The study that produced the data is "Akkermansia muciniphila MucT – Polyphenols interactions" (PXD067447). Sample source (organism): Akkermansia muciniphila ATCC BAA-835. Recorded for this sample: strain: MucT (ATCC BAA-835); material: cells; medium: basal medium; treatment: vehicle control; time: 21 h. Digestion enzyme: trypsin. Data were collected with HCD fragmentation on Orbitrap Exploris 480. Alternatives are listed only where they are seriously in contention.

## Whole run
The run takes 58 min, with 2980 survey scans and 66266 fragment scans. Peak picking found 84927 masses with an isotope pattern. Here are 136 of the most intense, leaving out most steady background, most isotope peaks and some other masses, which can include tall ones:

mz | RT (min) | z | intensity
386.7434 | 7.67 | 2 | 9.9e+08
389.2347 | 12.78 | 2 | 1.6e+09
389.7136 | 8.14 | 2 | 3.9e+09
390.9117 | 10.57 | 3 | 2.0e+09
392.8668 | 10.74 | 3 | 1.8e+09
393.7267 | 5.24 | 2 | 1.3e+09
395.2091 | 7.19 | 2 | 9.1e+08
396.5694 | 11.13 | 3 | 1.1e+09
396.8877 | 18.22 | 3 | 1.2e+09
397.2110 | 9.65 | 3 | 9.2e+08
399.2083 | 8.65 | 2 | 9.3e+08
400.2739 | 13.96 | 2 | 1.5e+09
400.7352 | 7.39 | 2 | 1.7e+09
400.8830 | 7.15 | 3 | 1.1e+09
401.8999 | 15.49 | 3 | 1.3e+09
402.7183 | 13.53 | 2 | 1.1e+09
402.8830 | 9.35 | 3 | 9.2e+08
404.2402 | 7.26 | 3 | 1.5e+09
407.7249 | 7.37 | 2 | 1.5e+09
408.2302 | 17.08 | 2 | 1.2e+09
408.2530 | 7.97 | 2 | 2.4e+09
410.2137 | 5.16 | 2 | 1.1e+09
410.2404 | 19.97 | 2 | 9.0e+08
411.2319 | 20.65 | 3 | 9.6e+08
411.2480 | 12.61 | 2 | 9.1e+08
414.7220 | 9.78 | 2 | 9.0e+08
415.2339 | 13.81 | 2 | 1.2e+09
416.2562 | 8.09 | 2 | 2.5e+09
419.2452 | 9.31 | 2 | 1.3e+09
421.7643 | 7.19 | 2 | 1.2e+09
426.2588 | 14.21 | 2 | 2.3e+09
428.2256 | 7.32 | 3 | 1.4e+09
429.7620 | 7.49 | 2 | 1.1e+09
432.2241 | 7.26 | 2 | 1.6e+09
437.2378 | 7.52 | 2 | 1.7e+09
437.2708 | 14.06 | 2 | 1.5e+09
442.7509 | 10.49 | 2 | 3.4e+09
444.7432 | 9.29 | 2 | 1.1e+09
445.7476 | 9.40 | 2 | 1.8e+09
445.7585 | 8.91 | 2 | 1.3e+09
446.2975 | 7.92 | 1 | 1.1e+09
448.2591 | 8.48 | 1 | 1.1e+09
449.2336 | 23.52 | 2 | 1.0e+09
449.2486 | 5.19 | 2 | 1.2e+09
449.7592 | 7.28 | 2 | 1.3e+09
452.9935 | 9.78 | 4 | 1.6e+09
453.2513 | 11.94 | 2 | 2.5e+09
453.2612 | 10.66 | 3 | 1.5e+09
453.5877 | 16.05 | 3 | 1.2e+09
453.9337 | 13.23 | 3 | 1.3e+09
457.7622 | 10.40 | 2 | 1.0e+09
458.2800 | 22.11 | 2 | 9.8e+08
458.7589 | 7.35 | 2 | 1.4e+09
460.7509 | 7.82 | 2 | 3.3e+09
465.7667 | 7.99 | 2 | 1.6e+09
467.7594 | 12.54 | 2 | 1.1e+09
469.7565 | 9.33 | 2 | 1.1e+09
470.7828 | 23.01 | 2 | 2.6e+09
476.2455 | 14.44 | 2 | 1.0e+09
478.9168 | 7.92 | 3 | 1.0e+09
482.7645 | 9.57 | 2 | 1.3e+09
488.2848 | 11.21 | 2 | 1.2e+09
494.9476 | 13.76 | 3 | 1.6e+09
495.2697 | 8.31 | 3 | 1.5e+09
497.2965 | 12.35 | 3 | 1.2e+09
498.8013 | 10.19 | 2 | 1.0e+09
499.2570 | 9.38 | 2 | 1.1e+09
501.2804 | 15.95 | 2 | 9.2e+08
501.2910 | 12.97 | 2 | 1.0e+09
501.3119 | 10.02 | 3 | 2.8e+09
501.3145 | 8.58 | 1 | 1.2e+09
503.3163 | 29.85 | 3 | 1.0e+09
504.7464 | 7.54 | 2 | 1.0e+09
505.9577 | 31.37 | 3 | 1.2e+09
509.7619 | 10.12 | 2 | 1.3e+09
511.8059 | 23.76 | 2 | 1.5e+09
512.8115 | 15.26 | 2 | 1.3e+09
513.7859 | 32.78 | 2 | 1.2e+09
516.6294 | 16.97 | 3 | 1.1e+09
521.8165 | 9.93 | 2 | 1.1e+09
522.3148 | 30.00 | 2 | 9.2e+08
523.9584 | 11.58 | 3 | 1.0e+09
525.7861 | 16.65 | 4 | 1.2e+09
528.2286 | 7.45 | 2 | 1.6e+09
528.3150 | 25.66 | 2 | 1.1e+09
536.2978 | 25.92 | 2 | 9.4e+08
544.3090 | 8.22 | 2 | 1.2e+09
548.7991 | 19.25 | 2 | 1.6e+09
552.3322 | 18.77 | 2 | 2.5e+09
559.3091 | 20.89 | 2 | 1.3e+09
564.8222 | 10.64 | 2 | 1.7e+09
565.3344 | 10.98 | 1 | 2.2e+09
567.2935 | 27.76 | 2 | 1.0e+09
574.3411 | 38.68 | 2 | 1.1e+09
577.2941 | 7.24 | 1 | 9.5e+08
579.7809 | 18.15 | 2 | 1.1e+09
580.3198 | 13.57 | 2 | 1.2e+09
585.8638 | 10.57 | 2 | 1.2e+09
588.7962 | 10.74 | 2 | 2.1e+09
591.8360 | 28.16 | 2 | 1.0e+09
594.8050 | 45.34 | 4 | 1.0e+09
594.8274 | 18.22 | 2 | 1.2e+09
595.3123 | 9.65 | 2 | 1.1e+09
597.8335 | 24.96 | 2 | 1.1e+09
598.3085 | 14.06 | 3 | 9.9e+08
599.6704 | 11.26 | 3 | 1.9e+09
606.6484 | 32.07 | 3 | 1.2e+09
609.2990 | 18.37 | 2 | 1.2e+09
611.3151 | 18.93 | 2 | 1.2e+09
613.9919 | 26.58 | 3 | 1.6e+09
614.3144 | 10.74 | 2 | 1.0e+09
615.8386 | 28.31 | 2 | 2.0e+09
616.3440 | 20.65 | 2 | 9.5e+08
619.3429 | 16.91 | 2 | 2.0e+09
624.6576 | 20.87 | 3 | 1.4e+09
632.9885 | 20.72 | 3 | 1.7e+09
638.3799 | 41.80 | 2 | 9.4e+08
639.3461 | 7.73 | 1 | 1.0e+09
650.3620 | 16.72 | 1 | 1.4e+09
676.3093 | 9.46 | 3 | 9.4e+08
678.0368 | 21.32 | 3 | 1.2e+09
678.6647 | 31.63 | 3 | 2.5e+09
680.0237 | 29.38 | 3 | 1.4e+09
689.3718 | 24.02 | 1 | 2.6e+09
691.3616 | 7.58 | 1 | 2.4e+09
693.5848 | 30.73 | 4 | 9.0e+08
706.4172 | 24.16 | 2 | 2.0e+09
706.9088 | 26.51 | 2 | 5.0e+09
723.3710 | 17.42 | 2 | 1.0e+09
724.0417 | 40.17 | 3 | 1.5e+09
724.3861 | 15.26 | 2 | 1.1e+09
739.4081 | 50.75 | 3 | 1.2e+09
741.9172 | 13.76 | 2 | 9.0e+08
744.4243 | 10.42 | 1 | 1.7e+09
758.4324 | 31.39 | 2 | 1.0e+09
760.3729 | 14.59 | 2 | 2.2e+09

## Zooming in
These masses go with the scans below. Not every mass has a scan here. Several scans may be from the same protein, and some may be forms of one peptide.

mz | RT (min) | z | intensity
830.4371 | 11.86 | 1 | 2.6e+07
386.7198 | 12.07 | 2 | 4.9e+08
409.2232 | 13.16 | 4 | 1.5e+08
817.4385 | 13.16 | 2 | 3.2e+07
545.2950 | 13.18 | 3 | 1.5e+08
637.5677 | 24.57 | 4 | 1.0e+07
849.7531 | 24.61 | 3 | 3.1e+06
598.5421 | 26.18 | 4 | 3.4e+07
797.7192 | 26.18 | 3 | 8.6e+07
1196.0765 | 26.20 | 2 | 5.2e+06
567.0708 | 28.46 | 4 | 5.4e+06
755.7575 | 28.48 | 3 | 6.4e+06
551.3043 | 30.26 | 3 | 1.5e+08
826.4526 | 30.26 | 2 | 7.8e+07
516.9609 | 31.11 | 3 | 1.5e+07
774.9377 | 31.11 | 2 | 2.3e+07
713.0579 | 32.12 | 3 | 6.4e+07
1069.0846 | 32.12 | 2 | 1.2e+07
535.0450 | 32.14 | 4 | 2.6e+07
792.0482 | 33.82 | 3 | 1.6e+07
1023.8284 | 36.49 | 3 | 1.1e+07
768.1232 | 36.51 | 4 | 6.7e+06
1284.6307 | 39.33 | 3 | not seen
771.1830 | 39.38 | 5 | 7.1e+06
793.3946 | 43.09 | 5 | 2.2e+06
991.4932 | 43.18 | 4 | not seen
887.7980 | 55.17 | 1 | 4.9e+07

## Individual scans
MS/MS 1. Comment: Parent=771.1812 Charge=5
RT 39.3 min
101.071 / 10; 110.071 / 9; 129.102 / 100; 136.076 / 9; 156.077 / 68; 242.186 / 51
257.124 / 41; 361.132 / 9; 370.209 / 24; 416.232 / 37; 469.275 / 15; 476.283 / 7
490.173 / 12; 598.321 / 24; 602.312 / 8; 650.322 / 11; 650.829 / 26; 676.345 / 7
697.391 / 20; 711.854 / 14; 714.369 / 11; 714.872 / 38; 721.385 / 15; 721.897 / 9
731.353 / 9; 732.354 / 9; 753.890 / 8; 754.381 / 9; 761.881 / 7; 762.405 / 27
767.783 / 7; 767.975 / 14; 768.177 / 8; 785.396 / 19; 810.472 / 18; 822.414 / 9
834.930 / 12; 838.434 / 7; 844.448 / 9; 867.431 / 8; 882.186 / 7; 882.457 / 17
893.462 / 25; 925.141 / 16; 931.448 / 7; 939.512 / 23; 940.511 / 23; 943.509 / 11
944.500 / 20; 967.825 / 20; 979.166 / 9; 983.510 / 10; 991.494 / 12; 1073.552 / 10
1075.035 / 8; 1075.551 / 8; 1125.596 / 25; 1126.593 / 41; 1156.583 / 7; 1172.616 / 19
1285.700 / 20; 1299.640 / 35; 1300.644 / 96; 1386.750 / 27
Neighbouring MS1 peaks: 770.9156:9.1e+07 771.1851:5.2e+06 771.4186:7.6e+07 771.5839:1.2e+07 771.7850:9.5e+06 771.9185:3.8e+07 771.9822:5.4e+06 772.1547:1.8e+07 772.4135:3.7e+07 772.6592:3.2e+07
Labelled peaks: 101.071 [a1] | 110.071 [immonium H] | 136.076 [immonium Y] | 476.283 [y4] | 761.881 [b15-H2O^2] | 767.783 [precursor-NH3^5] | 822.414 [y7] | 983.510 [b9] | 1075.035 [y18^2] | 1156.583 [y19^2] | 1299.640 [y22^2]
Top candidate: QAQEAVREAAEATGQYYVNHRWLGGMLTNMSTIR
Certainty: 0.60
Other contenders: n/a

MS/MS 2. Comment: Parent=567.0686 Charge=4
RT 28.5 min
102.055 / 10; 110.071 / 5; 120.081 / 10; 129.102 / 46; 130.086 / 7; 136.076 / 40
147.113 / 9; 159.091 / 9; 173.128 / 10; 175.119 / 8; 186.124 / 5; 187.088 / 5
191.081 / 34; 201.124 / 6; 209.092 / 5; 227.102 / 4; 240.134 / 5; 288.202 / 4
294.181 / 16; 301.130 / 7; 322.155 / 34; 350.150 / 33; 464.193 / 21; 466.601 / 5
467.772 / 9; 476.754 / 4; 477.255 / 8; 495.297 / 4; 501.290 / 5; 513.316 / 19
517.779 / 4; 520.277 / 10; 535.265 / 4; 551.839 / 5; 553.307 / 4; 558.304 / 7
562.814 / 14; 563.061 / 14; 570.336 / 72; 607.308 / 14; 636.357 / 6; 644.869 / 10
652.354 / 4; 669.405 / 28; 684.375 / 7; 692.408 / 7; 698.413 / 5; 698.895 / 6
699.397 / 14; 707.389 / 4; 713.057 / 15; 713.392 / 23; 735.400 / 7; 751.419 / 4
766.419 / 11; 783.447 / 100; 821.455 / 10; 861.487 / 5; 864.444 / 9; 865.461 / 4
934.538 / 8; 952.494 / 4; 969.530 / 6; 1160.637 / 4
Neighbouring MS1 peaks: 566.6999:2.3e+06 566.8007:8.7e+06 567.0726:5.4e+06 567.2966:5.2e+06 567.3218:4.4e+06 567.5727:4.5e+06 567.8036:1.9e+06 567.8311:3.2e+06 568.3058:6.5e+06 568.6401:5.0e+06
Labelled peaks: 102.055 [immonium E] | 120.081 [immonium F] | 129.102 [y1-H2O] | 130.086 [y1-NH3] | 136.076 [immonium Y] | 147.113 [y1] | 294.181 [y2] | 495.297 [b8^2] | 517.779 [y9^2] | 520.277 [y4] | 551.839 [b9^2] | 562.814 [precursor-NH3^4] | 563.061 [precursor-NH3^4 M+1] | 607.308 [y5] | 636.357 [b11-NH3^2] | 644.869 [b11^2] | 692.408 [b12-H2O^2] | 713.057 [y18^3] | 713.392 [y18^3 M+1] | 735.400 [y6] | 821.455 [b14-NH3^2] | 864.444 [y7]
Top candidate: KSIERLVYLEGIEKSPEFK
Certainty: 0.99
Other contenders: n/a
Further peaks fit a co-eluting peptide: YWNVGPQLR (2+, m/z 566.80): 175.119 [y1] | 288.202 [y2] | 350.150 [b2] | 464.193 [b3] | 513.316 [y4] | 570.336 [y5] | 669.405 [y6] | 783.447 [y7] | 969.530 [y8]

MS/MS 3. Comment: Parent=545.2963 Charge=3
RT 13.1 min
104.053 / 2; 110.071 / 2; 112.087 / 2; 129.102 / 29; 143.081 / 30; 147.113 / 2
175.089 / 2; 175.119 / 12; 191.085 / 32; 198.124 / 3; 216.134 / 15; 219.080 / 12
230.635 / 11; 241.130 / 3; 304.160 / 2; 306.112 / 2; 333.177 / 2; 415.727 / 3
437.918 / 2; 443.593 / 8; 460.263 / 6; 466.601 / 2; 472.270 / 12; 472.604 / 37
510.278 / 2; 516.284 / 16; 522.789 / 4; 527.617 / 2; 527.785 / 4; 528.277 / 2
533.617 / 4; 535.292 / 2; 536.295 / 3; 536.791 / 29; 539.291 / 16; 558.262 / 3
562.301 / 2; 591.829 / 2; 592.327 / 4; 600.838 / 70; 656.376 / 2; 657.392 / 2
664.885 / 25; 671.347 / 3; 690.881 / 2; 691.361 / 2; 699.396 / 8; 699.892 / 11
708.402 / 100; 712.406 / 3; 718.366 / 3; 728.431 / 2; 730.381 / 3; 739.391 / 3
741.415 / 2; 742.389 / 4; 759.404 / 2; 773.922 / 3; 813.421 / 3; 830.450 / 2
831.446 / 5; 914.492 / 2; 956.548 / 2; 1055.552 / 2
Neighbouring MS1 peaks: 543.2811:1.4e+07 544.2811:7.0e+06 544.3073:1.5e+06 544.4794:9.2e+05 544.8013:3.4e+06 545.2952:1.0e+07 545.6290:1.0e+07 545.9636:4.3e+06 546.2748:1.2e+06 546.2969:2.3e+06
Labelled peaks: 104.053 [immonium M] | 112.087 [immonium R-NH3] | 143.081 [int(AA)] | 175.119 [y1] | 191.085 [a2] | 198.124 [int(SK-H2O)] | 216.134 [int(SK)] | 219.080 [b2] | 230.635 [y3^2] | 304.160 [y2] | 306.112 [b3] | 415.727 [y7^2] | 443.593 [y11^3] | 460.263 [y3] | 472.270 [y8^2] | 472.604 [y12^3] | 516.284 [y13^3] | 527.785 [y9-H2O^2] | 528.277 [y9-NH3^2] | 536.791 [y9^2] | 539.291 [precursor-H2O^3] | 558.262 [y4-NH3] | 562.301 [b5] | 591.829 [y10-H2O^2] | 592.327 [y10-NH3^2] | 600.838 [y10^2] | 656.376 [y11-NH3^2] | 664.885 [y11^2] | 671.347 [y5-NH3] | 699.396 [y12-H2O^2] | 699.892 [y12-NH3^2] | 708.402 [y12^2] | 730.381 [b13^2] | 742.389 [y6-NH3] | 759.404 [y6] | 773.922 [y13^2] | 813.421 [y7-NH3] | 830.450 [y7] | 1055.552 [y9-NH3]
Top candidate: SMSKKELAALDRER
Certainty: 0.99
Other contenders: n/a

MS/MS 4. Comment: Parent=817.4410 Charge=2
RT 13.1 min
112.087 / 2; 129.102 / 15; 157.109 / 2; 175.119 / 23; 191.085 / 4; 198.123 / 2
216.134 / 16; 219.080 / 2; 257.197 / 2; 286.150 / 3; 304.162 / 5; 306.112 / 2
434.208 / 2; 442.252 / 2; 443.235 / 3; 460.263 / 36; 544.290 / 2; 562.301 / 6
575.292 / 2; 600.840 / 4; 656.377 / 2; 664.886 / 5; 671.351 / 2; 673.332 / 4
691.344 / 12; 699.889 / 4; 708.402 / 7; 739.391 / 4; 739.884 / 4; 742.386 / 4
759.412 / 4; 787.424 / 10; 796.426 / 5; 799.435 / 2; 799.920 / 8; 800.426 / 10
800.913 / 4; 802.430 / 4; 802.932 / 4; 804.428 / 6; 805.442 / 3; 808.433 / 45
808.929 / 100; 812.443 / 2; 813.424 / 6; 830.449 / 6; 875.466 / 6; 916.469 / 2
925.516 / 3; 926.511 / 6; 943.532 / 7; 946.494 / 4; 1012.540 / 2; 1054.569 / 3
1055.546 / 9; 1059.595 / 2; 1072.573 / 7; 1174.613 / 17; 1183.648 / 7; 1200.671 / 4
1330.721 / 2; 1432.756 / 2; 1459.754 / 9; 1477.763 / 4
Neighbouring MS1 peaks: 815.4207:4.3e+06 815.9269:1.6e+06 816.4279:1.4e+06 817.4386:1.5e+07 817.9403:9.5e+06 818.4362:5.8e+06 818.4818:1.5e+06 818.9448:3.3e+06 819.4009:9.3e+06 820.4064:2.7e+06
The same neutral mass as scan 3, at another charge and at about the same time. Recurring here: that scan's y1, y2, y3, y6, y7, y10^2, y11^2 and y12^2.
Labelled peaks: 112.087 [immonium R-NH3] | 157.109 [y1-H2O] | 175.119 [y1] | 191.085 [a2] | 198.123 [int(SK-H2O)] | 216.134 [int(SK)] | 219.080 [b2] | 257.197 [int(KK)] | 286.150 [y2-H2O] | 304.162 [y2] | 306.112 [b3] | 434.208 [b4] | 442.252 [y3-H2O] | 443.235 [y3-NH3] | 460.263 [y3] | 544.290 [b5-H2O] | 562.301 [b5] | 575.292 [y4] | 600.840 [y10^2] | 656.377 [y11-NH3^2] | 664.886 [y11^2] | 671.351 [y5-NH3] | 673.332 [b6-H2O] | 691.344 [b6] | 699.889 [y12-NH3^2] | 708.402 [y12^2] | 742.386 [y6-NH3] | 759.412 [y6] | 804.428 [b7] | 808.433 [precursor-H2O^2] | 808.929 [precursor-NH3^2] | 812.443 [y7-H2O] | 813.424 [y7-NH3] | 830.449 [y7] | 875.466 [b8] | 925.516 [y8-H2O] | 926.511 [y8-NH3] | 943.532 [y8] | 946.494 [b9] | 1054.569 [y9-H2O] | 1055.546 [y9-NH3] | 1059.595 [b10] | 1072.573 [y9] | 1174.613 [b11] | 1183.648 [y10-NH3] | 1200.671 [y10] | 1330.721 [b12] | 1459.754 [b13]
Top candidate: SMSKKELAALDRER
Certainty: 0.99
Other contenders: n/a

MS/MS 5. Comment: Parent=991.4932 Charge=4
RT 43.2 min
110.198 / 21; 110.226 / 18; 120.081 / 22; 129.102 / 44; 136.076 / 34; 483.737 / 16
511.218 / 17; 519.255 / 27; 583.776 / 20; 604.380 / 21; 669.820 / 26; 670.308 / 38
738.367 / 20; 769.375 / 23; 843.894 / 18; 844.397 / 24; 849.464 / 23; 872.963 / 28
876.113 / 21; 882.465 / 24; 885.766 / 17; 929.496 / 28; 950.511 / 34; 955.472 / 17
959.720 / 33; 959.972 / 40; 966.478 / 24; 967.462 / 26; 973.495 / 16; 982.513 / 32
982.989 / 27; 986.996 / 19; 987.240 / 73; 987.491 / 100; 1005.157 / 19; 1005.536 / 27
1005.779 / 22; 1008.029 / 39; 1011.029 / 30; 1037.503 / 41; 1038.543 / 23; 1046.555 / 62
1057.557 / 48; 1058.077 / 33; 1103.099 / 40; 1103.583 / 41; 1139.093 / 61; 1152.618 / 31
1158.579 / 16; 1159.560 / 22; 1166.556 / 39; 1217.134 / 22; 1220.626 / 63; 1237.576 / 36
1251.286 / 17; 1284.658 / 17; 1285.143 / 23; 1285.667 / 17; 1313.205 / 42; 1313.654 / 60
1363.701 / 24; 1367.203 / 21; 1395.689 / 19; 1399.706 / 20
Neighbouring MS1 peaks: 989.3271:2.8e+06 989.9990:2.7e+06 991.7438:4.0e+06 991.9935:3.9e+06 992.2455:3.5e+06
Labelled peaks: 129.102 [y1-H2O] | 136.076 [immonium Y] | 483.737 [b9^2] | 511.218 [b5] | 519.255 [b10^2] | 583.776 [b11^2] | 604.380 [y5] | 669.820 [b13^2] | 843.894 [b16^2] | 844.397 [b16^2 M+1] | 849.464 [y7] | 885.766 [b23^3] | 950.511 [y8] | 966.478 [b9] | 967.462 [b26^3] | 986.996 [precursor-H2O^4] | 987.240 [precursor-NH3^4] | 987.491 [precursor-NH3^4 M+1] | 1005.157 [b27^3] | 1008.029 [y17^2] | 1037.503 [b10] | 1057.557 [y18^2] | 1139.093 [y19^2] | 1166.556 [b11] | 1220.626 [y20^2] | 1237.576 [b12] | 1284.658 [y21^2] | 1363.701 [y23^2]
Top candidate: [-17.0265]-QAQEAVREAAEATGQYYVNHRWLGGMLTNMSTIRK
Certainty: 0.99
Other contenders: n/a

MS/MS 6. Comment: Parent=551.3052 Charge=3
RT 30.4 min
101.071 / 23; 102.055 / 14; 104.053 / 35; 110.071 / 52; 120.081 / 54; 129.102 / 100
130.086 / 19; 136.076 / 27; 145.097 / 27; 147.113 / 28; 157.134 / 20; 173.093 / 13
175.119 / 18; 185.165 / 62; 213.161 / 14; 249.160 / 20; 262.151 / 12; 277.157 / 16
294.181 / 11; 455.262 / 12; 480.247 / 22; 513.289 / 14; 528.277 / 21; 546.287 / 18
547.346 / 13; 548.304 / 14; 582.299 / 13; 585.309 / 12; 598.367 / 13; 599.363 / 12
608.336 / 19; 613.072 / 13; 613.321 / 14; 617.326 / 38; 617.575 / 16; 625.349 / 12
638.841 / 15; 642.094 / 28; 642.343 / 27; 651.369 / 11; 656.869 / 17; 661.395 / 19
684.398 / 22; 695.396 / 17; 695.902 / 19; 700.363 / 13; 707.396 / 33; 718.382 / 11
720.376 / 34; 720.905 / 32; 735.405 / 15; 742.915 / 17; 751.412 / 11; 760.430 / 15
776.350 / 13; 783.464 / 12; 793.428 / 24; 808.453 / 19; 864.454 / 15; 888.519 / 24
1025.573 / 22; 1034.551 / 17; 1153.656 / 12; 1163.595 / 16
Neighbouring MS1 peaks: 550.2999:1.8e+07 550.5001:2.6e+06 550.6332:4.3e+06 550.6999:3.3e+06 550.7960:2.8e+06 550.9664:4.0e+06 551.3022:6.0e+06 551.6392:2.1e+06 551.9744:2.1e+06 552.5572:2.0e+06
Compared with scan 2, the neutral mass is about 613.35 Da lighter. The peaks in common include that scan's y1, y2, y6 and y7.
Labelled peaks: 102.055 [immonium E] | 120.081 [immonium F] | 129.102 [y1-H2O] | 130.086 [y1-NH3] | 136.076 [immonium Y] | 147.113 [y1] | 185.165 [a2] | 213.161 [b2] | 277.157 [y2-NH3] | 294.181 [y2] | 582.299 [y10^2] | 638.841 [y11^2] | 718.382 [y6-NH3] | 720.376 [y12^2] | 735.405 [y6] | 864.454 [y7] | 1034.551 [y9] | 1163.595 [y10]
Top candidate: LVYLEGIEKSPEFK
Certainty: 0.99
Other contenders: n/a

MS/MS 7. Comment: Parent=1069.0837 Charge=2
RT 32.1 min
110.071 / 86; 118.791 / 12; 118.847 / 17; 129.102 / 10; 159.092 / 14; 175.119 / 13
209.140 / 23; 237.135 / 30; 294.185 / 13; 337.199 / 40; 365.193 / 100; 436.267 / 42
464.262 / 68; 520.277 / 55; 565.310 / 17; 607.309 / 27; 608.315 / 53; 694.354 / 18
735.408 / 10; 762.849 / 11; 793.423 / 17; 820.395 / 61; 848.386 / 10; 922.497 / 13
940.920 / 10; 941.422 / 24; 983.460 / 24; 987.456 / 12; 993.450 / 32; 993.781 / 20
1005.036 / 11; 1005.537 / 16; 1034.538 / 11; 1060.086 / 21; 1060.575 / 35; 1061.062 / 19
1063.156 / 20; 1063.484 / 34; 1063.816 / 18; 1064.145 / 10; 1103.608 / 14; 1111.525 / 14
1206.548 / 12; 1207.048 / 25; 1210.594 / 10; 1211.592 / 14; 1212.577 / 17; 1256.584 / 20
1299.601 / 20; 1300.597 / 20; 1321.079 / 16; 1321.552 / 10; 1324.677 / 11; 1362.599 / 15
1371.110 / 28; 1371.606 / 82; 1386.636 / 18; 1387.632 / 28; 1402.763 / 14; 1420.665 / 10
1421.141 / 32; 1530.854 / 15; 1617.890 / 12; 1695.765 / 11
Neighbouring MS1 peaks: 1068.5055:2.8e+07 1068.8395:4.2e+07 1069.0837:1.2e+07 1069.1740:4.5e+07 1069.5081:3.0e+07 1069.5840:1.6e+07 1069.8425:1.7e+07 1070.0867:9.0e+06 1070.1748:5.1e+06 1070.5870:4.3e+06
Relative to scan 2, this peptide measures about 128.09 Da lighter. Recurring here: that scan's y2, y4, y5 and y6.
Labelled peaks: 129.102 [y1-H2O] | 294.185 [y2] | 520.277 [y4] | 607.309 [y5] | 735.408 [y6] | 922.497 [b16^2] | 1060.086 [precursor-H2O^2] | 1060.575 [precursor-NH3^2] | 1103.608 [b9] | 1402.763 [b12] | 1530.854 [b13] | 1617.890 [b14]
Top candidate: SIERLVYLEGIEKSPEFK
Certainty: 0.90
Other contenders: n/a
Further peaks fit a co-eluting peptide: AGVHVTEVTNMAIWGNHSSTQYPDFTNAR (3+, m/z 1068.51): 175.119 [y1] | 365.193 [b4] | 464.262 [b5] | 565.310 [b6] | 608.315 [y5] | 694.354 [b7] | 793.423 [b8] | 820.395 [y7] | 983.460 [y8] | 1111.525 [y9] | 1210.594 [b12] | 1299.601 [y11] | 1386.636 [y12]

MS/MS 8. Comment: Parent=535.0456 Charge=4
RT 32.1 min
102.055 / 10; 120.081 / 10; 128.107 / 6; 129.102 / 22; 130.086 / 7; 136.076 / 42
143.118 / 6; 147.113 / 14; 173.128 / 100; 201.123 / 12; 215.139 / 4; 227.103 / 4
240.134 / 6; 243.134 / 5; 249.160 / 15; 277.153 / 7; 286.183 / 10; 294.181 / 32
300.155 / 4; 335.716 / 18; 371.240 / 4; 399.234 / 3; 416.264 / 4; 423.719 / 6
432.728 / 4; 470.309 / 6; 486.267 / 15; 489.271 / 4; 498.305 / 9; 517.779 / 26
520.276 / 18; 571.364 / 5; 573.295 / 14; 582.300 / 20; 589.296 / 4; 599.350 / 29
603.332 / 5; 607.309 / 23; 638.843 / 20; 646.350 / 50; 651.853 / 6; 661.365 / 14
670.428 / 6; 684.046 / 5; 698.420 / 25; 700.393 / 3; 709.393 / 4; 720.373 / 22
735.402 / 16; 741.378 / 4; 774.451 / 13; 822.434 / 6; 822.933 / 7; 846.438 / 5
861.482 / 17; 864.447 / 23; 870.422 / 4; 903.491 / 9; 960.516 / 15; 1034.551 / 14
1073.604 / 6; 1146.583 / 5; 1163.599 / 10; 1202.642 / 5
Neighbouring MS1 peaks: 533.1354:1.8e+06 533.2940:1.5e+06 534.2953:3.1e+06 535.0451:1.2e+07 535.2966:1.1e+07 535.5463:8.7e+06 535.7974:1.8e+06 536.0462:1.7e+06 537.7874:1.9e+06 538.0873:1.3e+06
The same neutral mass as scan 7, at another charge and at about the same time. Shared peaks include that scan's y2, y4, y5 and y6.
Labelled peaks: 102.055 [immonium E] | 120.081 [immonium F] | 129.102 [y1-H2O] | 130.086 [y1-NH3] | 136.076 [immonium Y] | 147.113 [y1] | 173.128 [a2] | 201.123 [b2] | 215.139 [int(IE-CO)] | 227.103 [int(PE)] | 243.134 [int(IE)] | 277.153 [y2-NH3] | 294.181 [y2] | 300.155 [int(LEG)] | 399.234 [int(IER)] | 423.719 [y7-H2O^2] | 432.728 [y7^2] | 486.267 [b4] | 489.271 [y8^2] | 498.305 [int(ERLV)] | 517.779 [y9^2] | 520.276 [y4] | 573.295 [y10-H2O^2] | 582.300 [y10^2] | 589.296 [y5-H2O] | 599.350 [b5] | 603.332 [y15^3] | 607.309 [y5] | 638.843 [y11^2] | 646.350 [y16^3] | 670.428 [a6] | 684.046 [y17^3] | 698.420 [b6] | 720.373 [y12^2] | 735.402 [y6] | 846.438 [y7-H2O] | 861.482 [b7] | 864.447 [y7] | 1034.551 [y9] | 1163.599 [y10]
Top candidate: SIERLVYLEGIEKSPEFK
Certainty: 0.99
Other contenders: n/a

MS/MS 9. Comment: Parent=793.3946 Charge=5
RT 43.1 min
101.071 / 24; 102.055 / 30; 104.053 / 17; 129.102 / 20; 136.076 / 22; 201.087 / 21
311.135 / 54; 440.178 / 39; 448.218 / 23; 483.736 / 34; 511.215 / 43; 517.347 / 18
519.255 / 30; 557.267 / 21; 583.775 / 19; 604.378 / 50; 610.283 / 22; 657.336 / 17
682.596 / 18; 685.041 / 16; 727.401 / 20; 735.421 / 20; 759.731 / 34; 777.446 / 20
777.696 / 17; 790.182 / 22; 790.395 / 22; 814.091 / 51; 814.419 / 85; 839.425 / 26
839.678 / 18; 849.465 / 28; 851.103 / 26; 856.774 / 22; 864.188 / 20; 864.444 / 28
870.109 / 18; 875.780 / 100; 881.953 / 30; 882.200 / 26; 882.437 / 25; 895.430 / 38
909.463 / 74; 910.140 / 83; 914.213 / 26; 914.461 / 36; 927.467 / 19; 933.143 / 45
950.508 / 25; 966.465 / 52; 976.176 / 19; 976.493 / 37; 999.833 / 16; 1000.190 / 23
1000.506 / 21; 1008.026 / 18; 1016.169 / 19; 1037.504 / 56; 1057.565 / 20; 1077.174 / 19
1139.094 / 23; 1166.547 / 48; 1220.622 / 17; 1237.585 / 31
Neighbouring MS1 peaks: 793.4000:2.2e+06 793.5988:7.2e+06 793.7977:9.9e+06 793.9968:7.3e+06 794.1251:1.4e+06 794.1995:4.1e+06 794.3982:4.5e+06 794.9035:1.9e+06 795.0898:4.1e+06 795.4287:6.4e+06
Same neutral mass as scan 5, at another charge and at about the same time. The peaks in common include scan 5's b12, y5, y7, y8, y17^2, y18^2, y19^2 and y20^2.
Labelled peaks: 101.071 [immonium Q] | 102.055 [immonium E] | 104.053 [immonium M] | 129.102 [y1-H2O] | 136.076 [immonium Y] | 201.087 [int(EA)] | 311.135 [b3] | 440.178 [b4] | 448.218 [b8^2] | 483.736 [b9^2] | 511.215 [b5] | 517.347 [y4] | 519.255 [b10^2] | 583.775 [b11^2] | 604.378 [y5] | 610.283 [b6] | 735.421 [y6] | 759.731 [y19^3] | 814.091 [y20^3] | 814.419 [y20^3 M+1] | 849.465 [y7] | 856.774 [y21^3] | 875.780 [y22^3] | 895.430 [b8] | 909.463 [y23^3] | 933.143 [y24^3] | 950.508 [y8] | 966.465 [b9] | 999.833 [y26^3] | 1008.026 [y17^2] | 1037.504 [b10] | 1057.565 [y18^2] | 1139.094 [y19^2] | 1166.547 [b11] | 1220.622 [y20^2] | 1237.585 [b12]
Top candidate: [-17.0265]-QAQEAVREAAEATGQYYVNHRWLGGMLTNMSTIRK
Certainty: 0.99
Other contenders: n/a

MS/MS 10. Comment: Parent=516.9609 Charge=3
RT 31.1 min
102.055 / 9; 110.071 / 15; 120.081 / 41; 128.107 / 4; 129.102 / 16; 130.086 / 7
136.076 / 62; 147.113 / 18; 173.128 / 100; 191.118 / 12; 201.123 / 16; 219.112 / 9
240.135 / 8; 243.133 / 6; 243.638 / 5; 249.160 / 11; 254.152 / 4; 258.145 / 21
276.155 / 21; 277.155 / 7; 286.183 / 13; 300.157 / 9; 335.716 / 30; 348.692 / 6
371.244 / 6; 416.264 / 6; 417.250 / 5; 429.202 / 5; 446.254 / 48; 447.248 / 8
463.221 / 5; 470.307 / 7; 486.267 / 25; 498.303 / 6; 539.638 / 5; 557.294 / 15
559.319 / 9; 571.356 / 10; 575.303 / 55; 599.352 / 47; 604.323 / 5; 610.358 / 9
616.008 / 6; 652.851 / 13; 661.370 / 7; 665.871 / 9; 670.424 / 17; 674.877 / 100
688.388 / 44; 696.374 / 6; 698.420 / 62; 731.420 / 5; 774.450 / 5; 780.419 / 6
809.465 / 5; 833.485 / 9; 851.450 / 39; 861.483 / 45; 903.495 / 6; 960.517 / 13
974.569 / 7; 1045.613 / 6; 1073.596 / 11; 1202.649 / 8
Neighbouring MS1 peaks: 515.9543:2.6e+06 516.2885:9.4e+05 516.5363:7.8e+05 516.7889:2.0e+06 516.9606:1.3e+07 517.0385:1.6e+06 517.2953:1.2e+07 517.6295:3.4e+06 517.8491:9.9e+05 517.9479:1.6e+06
Against scan 8, this peptide measures about 588.29 Da lighter. The peaks in common include that scan's b2, b4, b5, b6, b7 and y1. Shifted by that mass: scan 8's y7 to 276.155 (y2 here), y10 to 575.303 (y5 here).
Labelled peaks: 102.055 [immonium E] | 129.102 [y1-H2O] | 130.086 [y1-NH3] | 136.076 [immonium Y] | 147.113 [y1] | 173.128 [a2] | 201.123 [b2] | 243.133 [int(IE)] | 243.638 [b4^2] | 249.160 [int(YL-CO)] | 258.145 [y2-H2O] | 276.155 [y2] | 277.155 [int(YL)] | 300.157 [int(LEG)] | 463.221 [int(YLEG)] | 486.267 [b4] | 498.303 [int(ERLV)] | 557.294 [y5-H2O] | 571.356 [a5] | 575.303 [y5] | 599.352 [b5] | 610.358 [y10^2] | 665.871 [y11-H2O^2] | 670.424 [a6] | 674.877 [y11^2] | 688.388 [y6] | 698.420 [b6] | 731.420 [y12^2] | 833.485 [a7] | 851.450 [y7] | 861.483 [b7] | 974.569 [b8]
Top candidate: SIERLVYLEGIEK
Certainty: 0.99
Other contenders: n/a

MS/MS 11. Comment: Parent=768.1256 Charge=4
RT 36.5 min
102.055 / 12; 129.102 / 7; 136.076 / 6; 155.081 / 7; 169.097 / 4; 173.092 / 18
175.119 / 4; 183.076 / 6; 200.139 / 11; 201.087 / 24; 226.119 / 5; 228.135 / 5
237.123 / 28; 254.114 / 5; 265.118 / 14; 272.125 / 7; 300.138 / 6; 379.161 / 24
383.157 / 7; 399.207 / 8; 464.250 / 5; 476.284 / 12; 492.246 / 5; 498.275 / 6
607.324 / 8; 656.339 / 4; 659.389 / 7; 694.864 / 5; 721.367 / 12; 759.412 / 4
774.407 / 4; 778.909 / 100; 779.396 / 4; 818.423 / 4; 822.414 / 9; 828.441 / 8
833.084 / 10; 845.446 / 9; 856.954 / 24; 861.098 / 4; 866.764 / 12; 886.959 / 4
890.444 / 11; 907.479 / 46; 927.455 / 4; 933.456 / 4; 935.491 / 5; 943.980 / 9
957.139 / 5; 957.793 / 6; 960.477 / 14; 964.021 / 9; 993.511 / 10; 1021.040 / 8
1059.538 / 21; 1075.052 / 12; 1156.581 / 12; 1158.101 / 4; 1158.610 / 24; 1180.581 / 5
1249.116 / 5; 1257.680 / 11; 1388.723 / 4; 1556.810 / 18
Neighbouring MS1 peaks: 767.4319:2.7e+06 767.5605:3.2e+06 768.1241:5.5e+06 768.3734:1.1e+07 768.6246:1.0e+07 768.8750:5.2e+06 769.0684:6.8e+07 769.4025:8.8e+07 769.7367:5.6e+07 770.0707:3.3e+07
Labelled peaks: 102.055 [a1] | 136.076 [immonium Y] | 173.092 [a2] | 175.119 [y1] | 183.076 [b2-H2O] | 201.087 [b2] | 228.135 [int(LGG)] | 254.114 [b3-H2O] | 272.125 [b3] | 383.157 [b4-H2O] | 476.284 [y4] | 607.324 [y5] | 721.367 [y6] | 818.423 [y14^2] | 822.414 [y7] | 833.084 [y21^3] | 866.764 [y22^3] | 886.959 [y15^2] | 890.444 [y23^3] | 933.456 [y24^3] | 935.491 [y8] | 943.980 [y16^2] | 957.139 [y25^3] | 993.511 [y17^2] | 1075.052 [y18^2] | 1156.581 [y19^2] | 1180.581 [y11] | 1249.116 [y21^2]
Top candidate: EAAEATGQYYVNHRWLGGMLTNMSTIR
Certainty: 0.99
Other contenders: n/a
Further peaks fit a co-eluting peptide: TYNITGVPAMVVVDADGKELGR (3+, m/z 769.07): 265.118 [b2] | 379.161 [b3] | 492.246 [b4] | 659.389 [y6] | 774.407 [y7] | 845.446 [y8] | 960.477 [y9] | 1059.538 [y10] | 1158.610 [y11] | 1257.680 [y12] | 1388.723 [y13] | 1556.810 [y15]

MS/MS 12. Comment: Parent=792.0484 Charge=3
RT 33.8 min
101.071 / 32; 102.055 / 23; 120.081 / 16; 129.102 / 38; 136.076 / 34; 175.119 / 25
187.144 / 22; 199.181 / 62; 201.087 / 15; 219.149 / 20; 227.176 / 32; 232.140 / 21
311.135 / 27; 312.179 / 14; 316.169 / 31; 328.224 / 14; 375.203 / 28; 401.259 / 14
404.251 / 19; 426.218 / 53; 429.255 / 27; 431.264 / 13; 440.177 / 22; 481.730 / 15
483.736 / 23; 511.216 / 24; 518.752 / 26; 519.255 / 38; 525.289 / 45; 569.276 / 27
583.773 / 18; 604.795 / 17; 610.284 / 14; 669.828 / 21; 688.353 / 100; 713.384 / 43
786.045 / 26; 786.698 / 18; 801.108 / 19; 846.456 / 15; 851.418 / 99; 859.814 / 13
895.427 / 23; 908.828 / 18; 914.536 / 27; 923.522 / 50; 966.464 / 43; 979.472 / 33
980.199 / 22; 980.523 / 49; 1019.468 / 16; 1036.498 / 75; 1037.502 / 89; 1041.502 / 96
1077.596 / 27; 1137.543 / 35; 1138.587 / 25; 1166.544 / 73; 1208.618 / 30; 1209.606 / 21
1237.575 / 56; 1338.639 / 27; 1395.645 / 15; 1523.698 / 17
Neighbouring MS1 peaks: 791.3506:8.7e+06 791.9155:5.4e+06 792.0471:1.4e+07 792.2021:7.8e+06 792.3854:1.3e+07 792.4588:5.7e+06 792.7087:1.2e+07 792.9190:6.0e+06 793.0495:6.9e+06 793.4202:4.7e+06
Against scan 9, this peptide measures about 1588.81 Da lighter. Shared peaks include scan 9's b8, b9, b9^2, b10, b10^2, b11, b11^2 and b12.
Labelled peaks: 101.071 [immonium Q] | 102.055 [immonium E] | 136.076 [immonium Y] | 175.119 [y1] | 201.087 [int(EA)] | 311.135 [b3] | 312.179 [y2] | 426.218 [y3] | 440.177 [b4] | 481.730 [y7-NH3^2] | 483.736 [b9^2] | 511.216 [b5] | 518.752 [y8^2] | 519.255 [b10^2] | 525.289 [y4] | 569.276 [y9^2] | 583.773 [b11^2] | 604.795 [y10^2] | 610.284 [b6] | 688.353 [y5] | 786.045 [precursor-H2O^3] | 851.418 [y6] | 895.427 [b8] | 966.464 [b9] | 979.472 [y7] | 1019.468 [y8-NH3] | 1036.498 [y8] | 1037.502 [b10] | 1137.543 [y9] | 1166.544 [b11] | 1237.575 [b12] | 1338.639 [b13] | 1395.645 [b14] | 1523.698 [b15]
Top candidate: [-17.0265]-QAQEAVREAAEATGQYYVNHR
Certainty: 0.99
Other contenders: n/a
Further peaks fit a co-eluting peptide: IITLFGGLDQKGMPTNKLVSKPLPPDLGSK (4+, m/z 791.95): 227.176 [b2] | 328.224 [b3] | 404.251 [y4] | 713.384 [y7] | 923.522 [y9]

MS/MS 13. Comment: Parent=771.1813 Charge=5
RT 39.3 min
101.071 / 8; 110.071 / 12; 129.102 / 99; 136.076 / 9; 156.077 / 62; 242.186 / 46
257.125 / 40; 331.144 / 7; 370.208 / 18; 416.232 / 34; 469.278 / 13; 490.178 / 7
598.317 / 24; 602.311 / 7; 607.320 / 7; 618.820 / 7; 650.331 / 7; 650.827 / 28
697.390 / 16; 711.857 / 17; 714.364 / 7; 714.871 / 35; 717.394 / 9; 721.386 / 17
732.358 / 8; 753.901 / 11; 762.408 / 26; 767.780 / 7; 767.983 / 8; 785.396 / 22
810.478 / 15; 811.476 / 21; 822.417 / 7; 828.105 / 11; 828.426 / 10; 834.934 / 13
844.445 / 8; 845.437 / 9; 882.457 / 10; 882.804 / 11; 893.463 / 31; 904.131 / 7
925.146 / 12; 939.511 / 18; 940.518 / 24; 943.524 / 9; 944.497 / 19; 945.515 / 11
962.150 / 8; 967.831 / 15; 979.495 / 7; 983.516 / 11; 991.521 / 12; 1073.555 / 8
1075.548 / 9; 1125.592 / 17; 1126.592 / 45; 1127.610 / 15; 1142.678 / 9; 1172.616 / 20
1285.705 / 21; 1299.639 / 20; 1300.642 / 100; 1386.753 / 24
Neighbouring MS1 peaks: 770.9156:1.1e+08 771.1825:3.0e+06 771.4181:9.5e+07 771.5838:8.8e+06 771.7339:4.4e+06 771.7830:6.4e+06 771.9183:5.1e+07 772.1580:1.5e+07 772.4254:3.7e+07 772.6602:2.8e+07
Labelled peaks: 101.071 [a1] | 110.071 [immonium H] | 136.076 [immonium Y] | 607.320 [y5] | 767.780 [precursor-NH3^5] | 767.983 [precursor-NH3^5 M+1] | 822.417 [y7] | 1299.639 [y22^2]
Top candidate: QAQEAVREAAEATGQYYVNHRWLGGMLTNMSTIR
Certainty: 0.60
Other contenders: n/a

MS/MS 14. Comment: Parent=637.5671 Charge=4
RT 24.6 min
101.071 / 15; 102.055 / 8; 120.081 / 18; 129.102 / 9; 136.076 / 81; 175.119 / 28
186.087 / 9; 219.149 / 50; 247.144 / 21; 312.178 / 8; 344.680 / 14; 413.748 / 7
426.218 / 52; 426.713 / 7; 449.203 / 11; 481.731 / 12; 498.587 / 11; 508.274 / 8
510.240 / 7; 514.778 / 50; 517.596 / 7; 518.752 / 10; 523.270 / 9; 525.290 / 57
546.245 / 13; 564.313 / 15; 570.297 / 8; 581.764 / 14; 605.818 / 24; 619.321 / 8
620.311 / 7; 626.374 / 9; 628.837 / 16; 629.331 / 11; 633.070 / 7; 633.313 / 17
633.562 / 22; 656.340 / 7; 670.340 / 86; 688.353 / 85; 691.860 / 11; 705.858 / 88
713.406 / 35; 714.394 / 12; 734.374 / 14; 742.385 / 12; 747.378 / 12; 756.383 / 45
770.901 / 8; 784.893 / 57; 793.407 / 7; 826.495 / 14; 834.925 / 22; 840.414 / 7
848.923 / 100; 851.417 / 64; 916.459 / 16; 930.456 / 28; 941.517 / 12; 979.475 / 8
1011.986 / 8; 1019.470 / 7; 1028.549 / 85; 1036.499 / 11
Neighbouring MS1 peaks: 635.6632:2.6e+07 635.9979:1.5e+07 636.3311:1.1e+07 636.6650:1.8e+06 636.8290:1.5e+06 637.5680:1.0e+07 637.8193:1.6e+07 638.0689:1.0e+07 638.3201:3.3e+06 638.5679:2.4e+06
Against scan 12, the neutral mass is about 173.12 Da heavier. The peaks in common include scan 12's y2, y3, y4, y5, y6, y7, y8 and y8^2. Moved by the same mass, divided by the ion's charge: that scan's b9^2 to 570.297 (b10^2 here), b10^2 to 605.818 (b11^2 here), b11^2 to 670.340 (b12^2 here).
Labelled peaks: 101.071 [immonium Q] | 102.055 [immonium E] | 136.076 [immonium Y] | 175.119 [y1] | 186.087 [int(GQ)] | 312.178 [y2] | 344.680 [y5^2] | 426.218 [y3] | 481.731 [y7-NH3^2] | 510.240 [y8-NH3^2] | 518.752 [y8^2] | 525.290 [y4] | 570.297 [b10^2] | 605.818 [b11^2] | 633.070 [precursor-H2O^4] | 633.313 [precursor-NH3^4] | 633.562 [precursor-NH3^4 M+1] | 670.340 [b12^2] | 688.353 [y5] | 705.858 [b13^2] | 747.378 [b14-H2O^2] | 756.383 [b14^2] | 784.893 [b15^2] | 840.414 [b16-NH3^2] | 848.923 [b16^2] | 851.417 [y6] | 930.456 [b17^2] | 979.475 [y7] | 1011.986 [b18^2] | 1019.470 [y8-NH3] | 1036.499 [y8]
Top candidate: RQAQEAVREAAEATGQYYVNHR
Certainty: 0.99
Other contenders: n/a

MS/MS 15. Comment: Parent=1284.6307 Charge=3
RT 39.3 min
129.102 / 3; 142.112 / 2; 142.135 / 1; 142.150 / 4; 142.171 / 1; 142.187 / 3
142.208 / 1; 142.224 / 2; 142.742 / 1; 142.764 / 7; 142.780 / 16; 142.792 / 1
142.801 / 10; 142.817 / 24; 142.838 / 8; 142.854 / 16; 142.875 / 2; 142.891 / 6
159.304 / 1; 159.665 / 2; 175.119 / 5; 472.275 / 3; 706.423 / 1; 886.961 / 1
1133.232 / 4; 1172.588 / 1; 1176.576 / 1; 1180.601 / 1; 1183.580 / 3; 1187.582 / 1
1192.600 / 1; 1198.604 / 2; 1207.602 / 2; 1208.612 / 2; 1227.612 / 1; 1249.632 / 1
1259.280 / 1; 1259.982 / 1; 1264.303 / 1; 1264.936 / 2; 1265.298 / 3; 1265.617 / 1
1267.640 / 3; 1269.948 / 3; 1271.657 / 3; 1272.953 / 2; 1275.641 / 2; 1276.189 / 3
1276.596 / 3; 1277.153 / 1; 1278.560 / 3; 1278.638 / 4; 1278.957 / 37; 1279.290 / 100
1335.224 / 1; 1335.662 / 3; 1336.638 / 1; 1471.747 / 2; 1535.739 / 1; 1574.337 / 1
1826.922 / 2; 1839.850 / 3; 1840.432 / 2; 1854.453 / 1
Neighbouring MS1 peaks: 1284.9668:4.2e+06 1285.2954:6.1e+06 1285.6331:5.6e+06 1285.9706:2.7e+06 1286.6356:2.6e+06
Compared with scan 11, the neutral mass is about 782.40 Da heavier. The peaks in common include that scan's y1, y11 and y15^2.
Labelled peaks: 175.119 [y1] | 886.961 [y15^2] | 1180.601 [y11] | 1183.580 [b11] | 1275.641 [y12-H2O] | 1278.638 [precursor-H2O^3] | 1278.957 [precursor-NH3^3] | 1279.290 [precursor-NH3^3 M+1] | 1336.638 [b23^2] | 1826.922 [y32^2]
Top candidate: QAQEAVREAAEATGQYYVNHRWLGGMLTNMSTIR
Certainty: 0.60
Other contenders: n/a

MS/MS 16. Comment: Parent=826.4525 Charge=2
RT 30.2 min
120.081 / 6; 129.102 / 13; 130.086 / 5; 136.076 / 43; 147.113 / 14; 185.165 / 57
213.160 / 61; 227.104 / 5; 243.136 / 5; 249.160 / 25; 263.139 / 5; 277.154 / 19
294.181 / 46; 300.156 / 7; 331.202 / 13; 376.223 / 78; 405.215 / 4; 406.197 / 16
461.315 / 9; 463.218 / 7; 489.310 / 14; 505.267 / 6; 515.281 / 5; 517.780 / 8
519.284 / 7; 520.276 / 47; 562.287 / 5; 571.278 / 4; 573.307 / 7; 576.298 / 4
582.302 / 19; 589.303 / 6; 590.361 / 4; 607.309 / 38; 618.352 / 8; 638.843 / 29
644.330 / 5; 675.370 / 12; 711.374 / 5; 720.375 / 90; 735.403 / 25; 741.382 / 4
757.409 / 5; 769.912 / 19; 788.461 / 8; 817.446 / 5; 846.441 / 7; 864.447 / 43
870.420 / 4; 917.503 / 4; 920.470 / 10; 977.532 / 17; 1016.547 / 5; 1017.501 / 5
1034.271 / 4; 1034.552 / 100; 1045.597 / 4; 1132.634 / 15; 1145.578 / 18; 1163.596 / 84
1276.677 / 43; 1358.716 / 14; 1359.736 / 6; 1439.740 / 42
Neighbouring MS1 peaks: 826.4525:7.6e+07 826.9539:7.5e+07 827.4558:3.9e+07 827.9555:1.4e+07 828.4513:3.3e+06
Same neutral mass as scan 6, in a different charge state and at about the same time. The peaks in common include that scan's y2, y6, y7, y9, y10, y10^2, y11^2 and y12^2.
Labelled peaks: 120.081 [immonium F] | 129.102 [y1-H2O] | 130.086 [y1-NH3] | 136.076 [immonium Y] | 147.113 [y1] | 185.165 [a2] | 213.160 [b2] | 227.104 [int(PE)] | 243.136 [int(LE)] | 263.139 [int(VY)] | 277.154 [y2-NH3] | 294.181 [y2] | 300.156 [int(LEG)] | 376.223 [b3] | 405.215 [y3-H2O] | 406.197 [y3-NH3] | 461.315 [a4] | 463.218 [int(YLEG)] | 489.310 [b4] | 505.267 [int(VYLE)] | 517.780 [y9^2] | 520.276 [y4] | 582.302 [y10^2] | 589.303 [y5-H2O] | 607.309 [y5] | 618.352 [b5] | 638.843 [y11^2] | 675.370 [b6] | 711.374 [y12-H2O^2] | 720.375 [y12^2] | 735.403 [y6] | 769.912 [y13^2] | 788.461 [b7] | 817.446 [precursor-H2O^2] | 846.441 [y7-H2O] | 864.447 [y7] | 917.503 [b8] | 977.532 [y8] | 1016.547 [y9-H2O] | 1034.552 [y9] | 1045.597 [b9] | 1132.634 [b10] | 1145.578 [y10-H2O] | 1163.596 [y10] | 1276.677 [y11] | 1358.716 [b12] | 1439.740 [y12]
Top candidate: LVYLEGIEKSPEFK
Certainty: 0.99
Other contenders: n/a

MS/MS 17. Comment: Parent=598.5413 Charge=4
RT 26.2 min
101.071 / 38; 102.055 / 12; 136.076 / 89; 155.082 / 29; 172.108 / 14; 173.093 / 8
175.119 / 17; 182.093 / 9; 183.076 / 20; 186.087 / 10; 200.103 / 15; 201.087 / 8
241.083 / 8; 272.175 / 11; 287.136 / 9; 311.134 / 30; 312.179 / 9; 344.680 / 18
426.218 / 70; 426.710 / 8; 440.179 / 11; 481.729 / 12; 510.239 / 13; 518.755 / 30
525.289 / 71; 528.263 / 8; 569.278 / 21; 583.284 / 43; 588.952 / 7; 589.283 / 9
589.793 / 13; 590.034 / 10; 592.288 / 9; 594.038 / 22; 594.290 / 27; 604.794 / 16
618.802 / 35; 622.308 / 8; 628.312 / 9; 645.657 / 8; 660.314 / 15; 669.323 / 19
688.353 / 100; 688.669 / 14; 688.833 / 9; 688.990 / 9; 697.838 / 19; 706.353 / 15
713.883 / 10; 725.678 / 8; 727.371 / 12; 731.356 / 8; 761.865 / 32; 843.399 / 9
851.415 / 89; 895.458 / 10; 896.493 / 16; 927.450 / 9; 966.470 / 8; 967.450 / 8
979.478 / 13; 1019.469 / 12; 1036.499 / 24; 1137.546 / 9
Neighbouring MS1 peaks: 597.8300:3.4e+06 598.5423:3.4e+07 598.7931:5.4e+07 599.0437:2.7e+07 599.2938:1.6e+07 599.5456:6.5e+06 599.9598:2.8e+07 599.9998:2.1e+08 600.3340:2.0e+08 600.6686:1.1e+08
Compared with scan 12, the neutral mass is about 17.01 Da heavier. The peaks in common include scan 12's y5, y6, y7, y8, y8^2, y9, y9^2 and y10^2. Moved by the same mass, divided by the ion's charge: scan 12's b11^2 to 592.288.
Labelled peaks: 101.071 [a1] | 102.055 [immonium E] | 136.076 [immonium Y] | 155.082 [int(AT-H2O)] | 172.108 [a2] | 173.093 [int(AT)] | 175.119 [y1] | 182.093 [b2-H2O] | 183.076 [b2-NH3] | 186.087 [int(GQ)] | 200.103 [b2] | 201.087 [int(EA)] | 287.136 [int(TGQ)] | 311.134 [b3-NH3] | 312.179 [y2] | 344.680 [y5^2] | 426.218 [y3] | 440.179 [b4-NH3] | 481.729 [y7-NH3^2] | 510.239 [b5-H2O] | 518.755 [y8^2] | 525.289 [y4] | 569.278 [y9^2] | 583.284 [b11-H2O^2] | 588.952 [y15^3] | 589.283 [y15^3 M+1] | 592.288 [b11^2] | 594.038 [precursor-H2O^4] | 594.290 [precursor-NH3^4] | 604.794 [y10^2] | 618.802 [b12-H2O^2] | 645.657 [y17^3] | 660.314 [y11-H2O^2] | 669.323 [y11^2] | 688.353 [y5] | 688.669 [y18^3] | 697.838 [b14-H2O^2] | 731.356 [y19^3] | 761.865 [b15-H2O^2] | 843.399 [b16-H2O^2] | 851.415 [y6] | 966.470 [b9-NH3] | 979.478 [y7] | 1019.469 [y8-NH3] | 1036.499 [y8] | 1137.546 [y9]
Top candidate: QAQEAVREAAEATGQYYVNHR
Certainty: 0.99
Other contenders: n/a

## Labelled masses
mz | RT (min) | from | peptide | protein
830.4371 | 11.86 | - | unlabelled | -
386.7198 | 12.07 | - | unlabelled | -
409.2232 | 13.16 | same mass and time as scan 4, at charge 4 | SMSKKELAALDRER | rpsB
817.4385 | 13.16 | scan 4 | SMSKKELAALDRER | rpsB
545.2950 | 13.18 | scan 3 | SMSKKELAALDRER | rpsB
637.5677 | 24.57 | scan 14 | RQAQEAVREAAEATGQYYVNHR | rpsB
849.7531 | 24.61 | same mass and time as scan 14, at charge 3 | RQAQEAVREAAEATGQYYVNHR | rpsB
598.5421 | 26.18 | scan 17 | QAQEAVREAAEATGQYYVNHR | rpsB
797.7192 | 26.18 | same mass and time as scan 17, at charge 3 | QAQEAVREAAEATGQYYVNHR | rpsB
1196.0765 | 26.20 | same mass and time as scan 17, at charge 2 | QAQEAVREAAEATGQYYVNHR | rpsB
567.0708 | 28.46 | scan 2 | KSIERLVYLEGIEKSPEFK | rpsB
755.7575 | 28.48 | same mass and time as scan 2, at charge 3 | KSIERLVYLEGIEKSPEFK | rpsB
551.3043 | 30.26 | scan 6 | LVYLEGIEKSPEFK | rpsB
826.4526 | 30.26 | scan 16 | LVYLEGIEKSPEFK | rpsB
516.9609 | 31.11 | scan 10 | SIERLVYLEGIEK | rpsB
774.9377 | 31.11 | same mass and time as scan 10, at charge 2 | SIERLVYLEGIEK | rpsB
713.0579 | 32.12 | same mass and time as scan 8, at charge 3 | SIERLVYLEGIEKSPEFK | rpsB
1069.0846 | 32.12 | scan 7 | SIERLVYLEGIEKSPEFK | rpsB
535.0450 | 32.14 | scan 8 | SIERLVYLEGIEKSPEFK | rpsB
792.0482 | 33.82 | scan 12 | [-17.0265]-QAQEAVREAAEATGQYYVNHR | rpsB
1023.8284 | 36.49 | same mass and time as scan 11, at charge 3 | EAAEATGQYYVNHRWLGGMLTNMSTIR | rpsB
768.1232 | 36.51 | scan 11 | EAAEATGQYYVNHRWLGGMLTNMSTIR | rpsB
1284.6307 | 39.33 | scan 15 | QAQEAVREAAEATGQYYVNHRWLGGMLTNMSTIR (uncertain) | rpsB, if the peptide is right
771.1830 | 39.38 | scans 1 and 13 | QAQEAVREAAEATGQYYVNHRWLGGMLTNMSTIR (uncertain) | rpsB, if the peptide is right
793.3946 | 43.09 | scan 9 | [-17.0265]-QAQEAVREAAEATGQYYVNHRWLGGMLTNMSTIRK | rpsB
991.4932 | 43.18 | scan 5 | [-17.0265]-QAQEAVREAAEATGQYYVNHRWLGGMLTNMSTIRK | rpsB
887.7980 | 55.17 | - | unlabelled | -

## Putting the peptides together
- Scans 2, 3, 4, 5, 6, 7, 8, 9, 10, 11, 12, 14, 16 and 17: 9 peptides of Small ribosomal subunit protein uS2 (rpsB, B2UPX6). These scans cover residues 74-141 of its 231 residues. Scans 1, 13 and 15 may belong here too.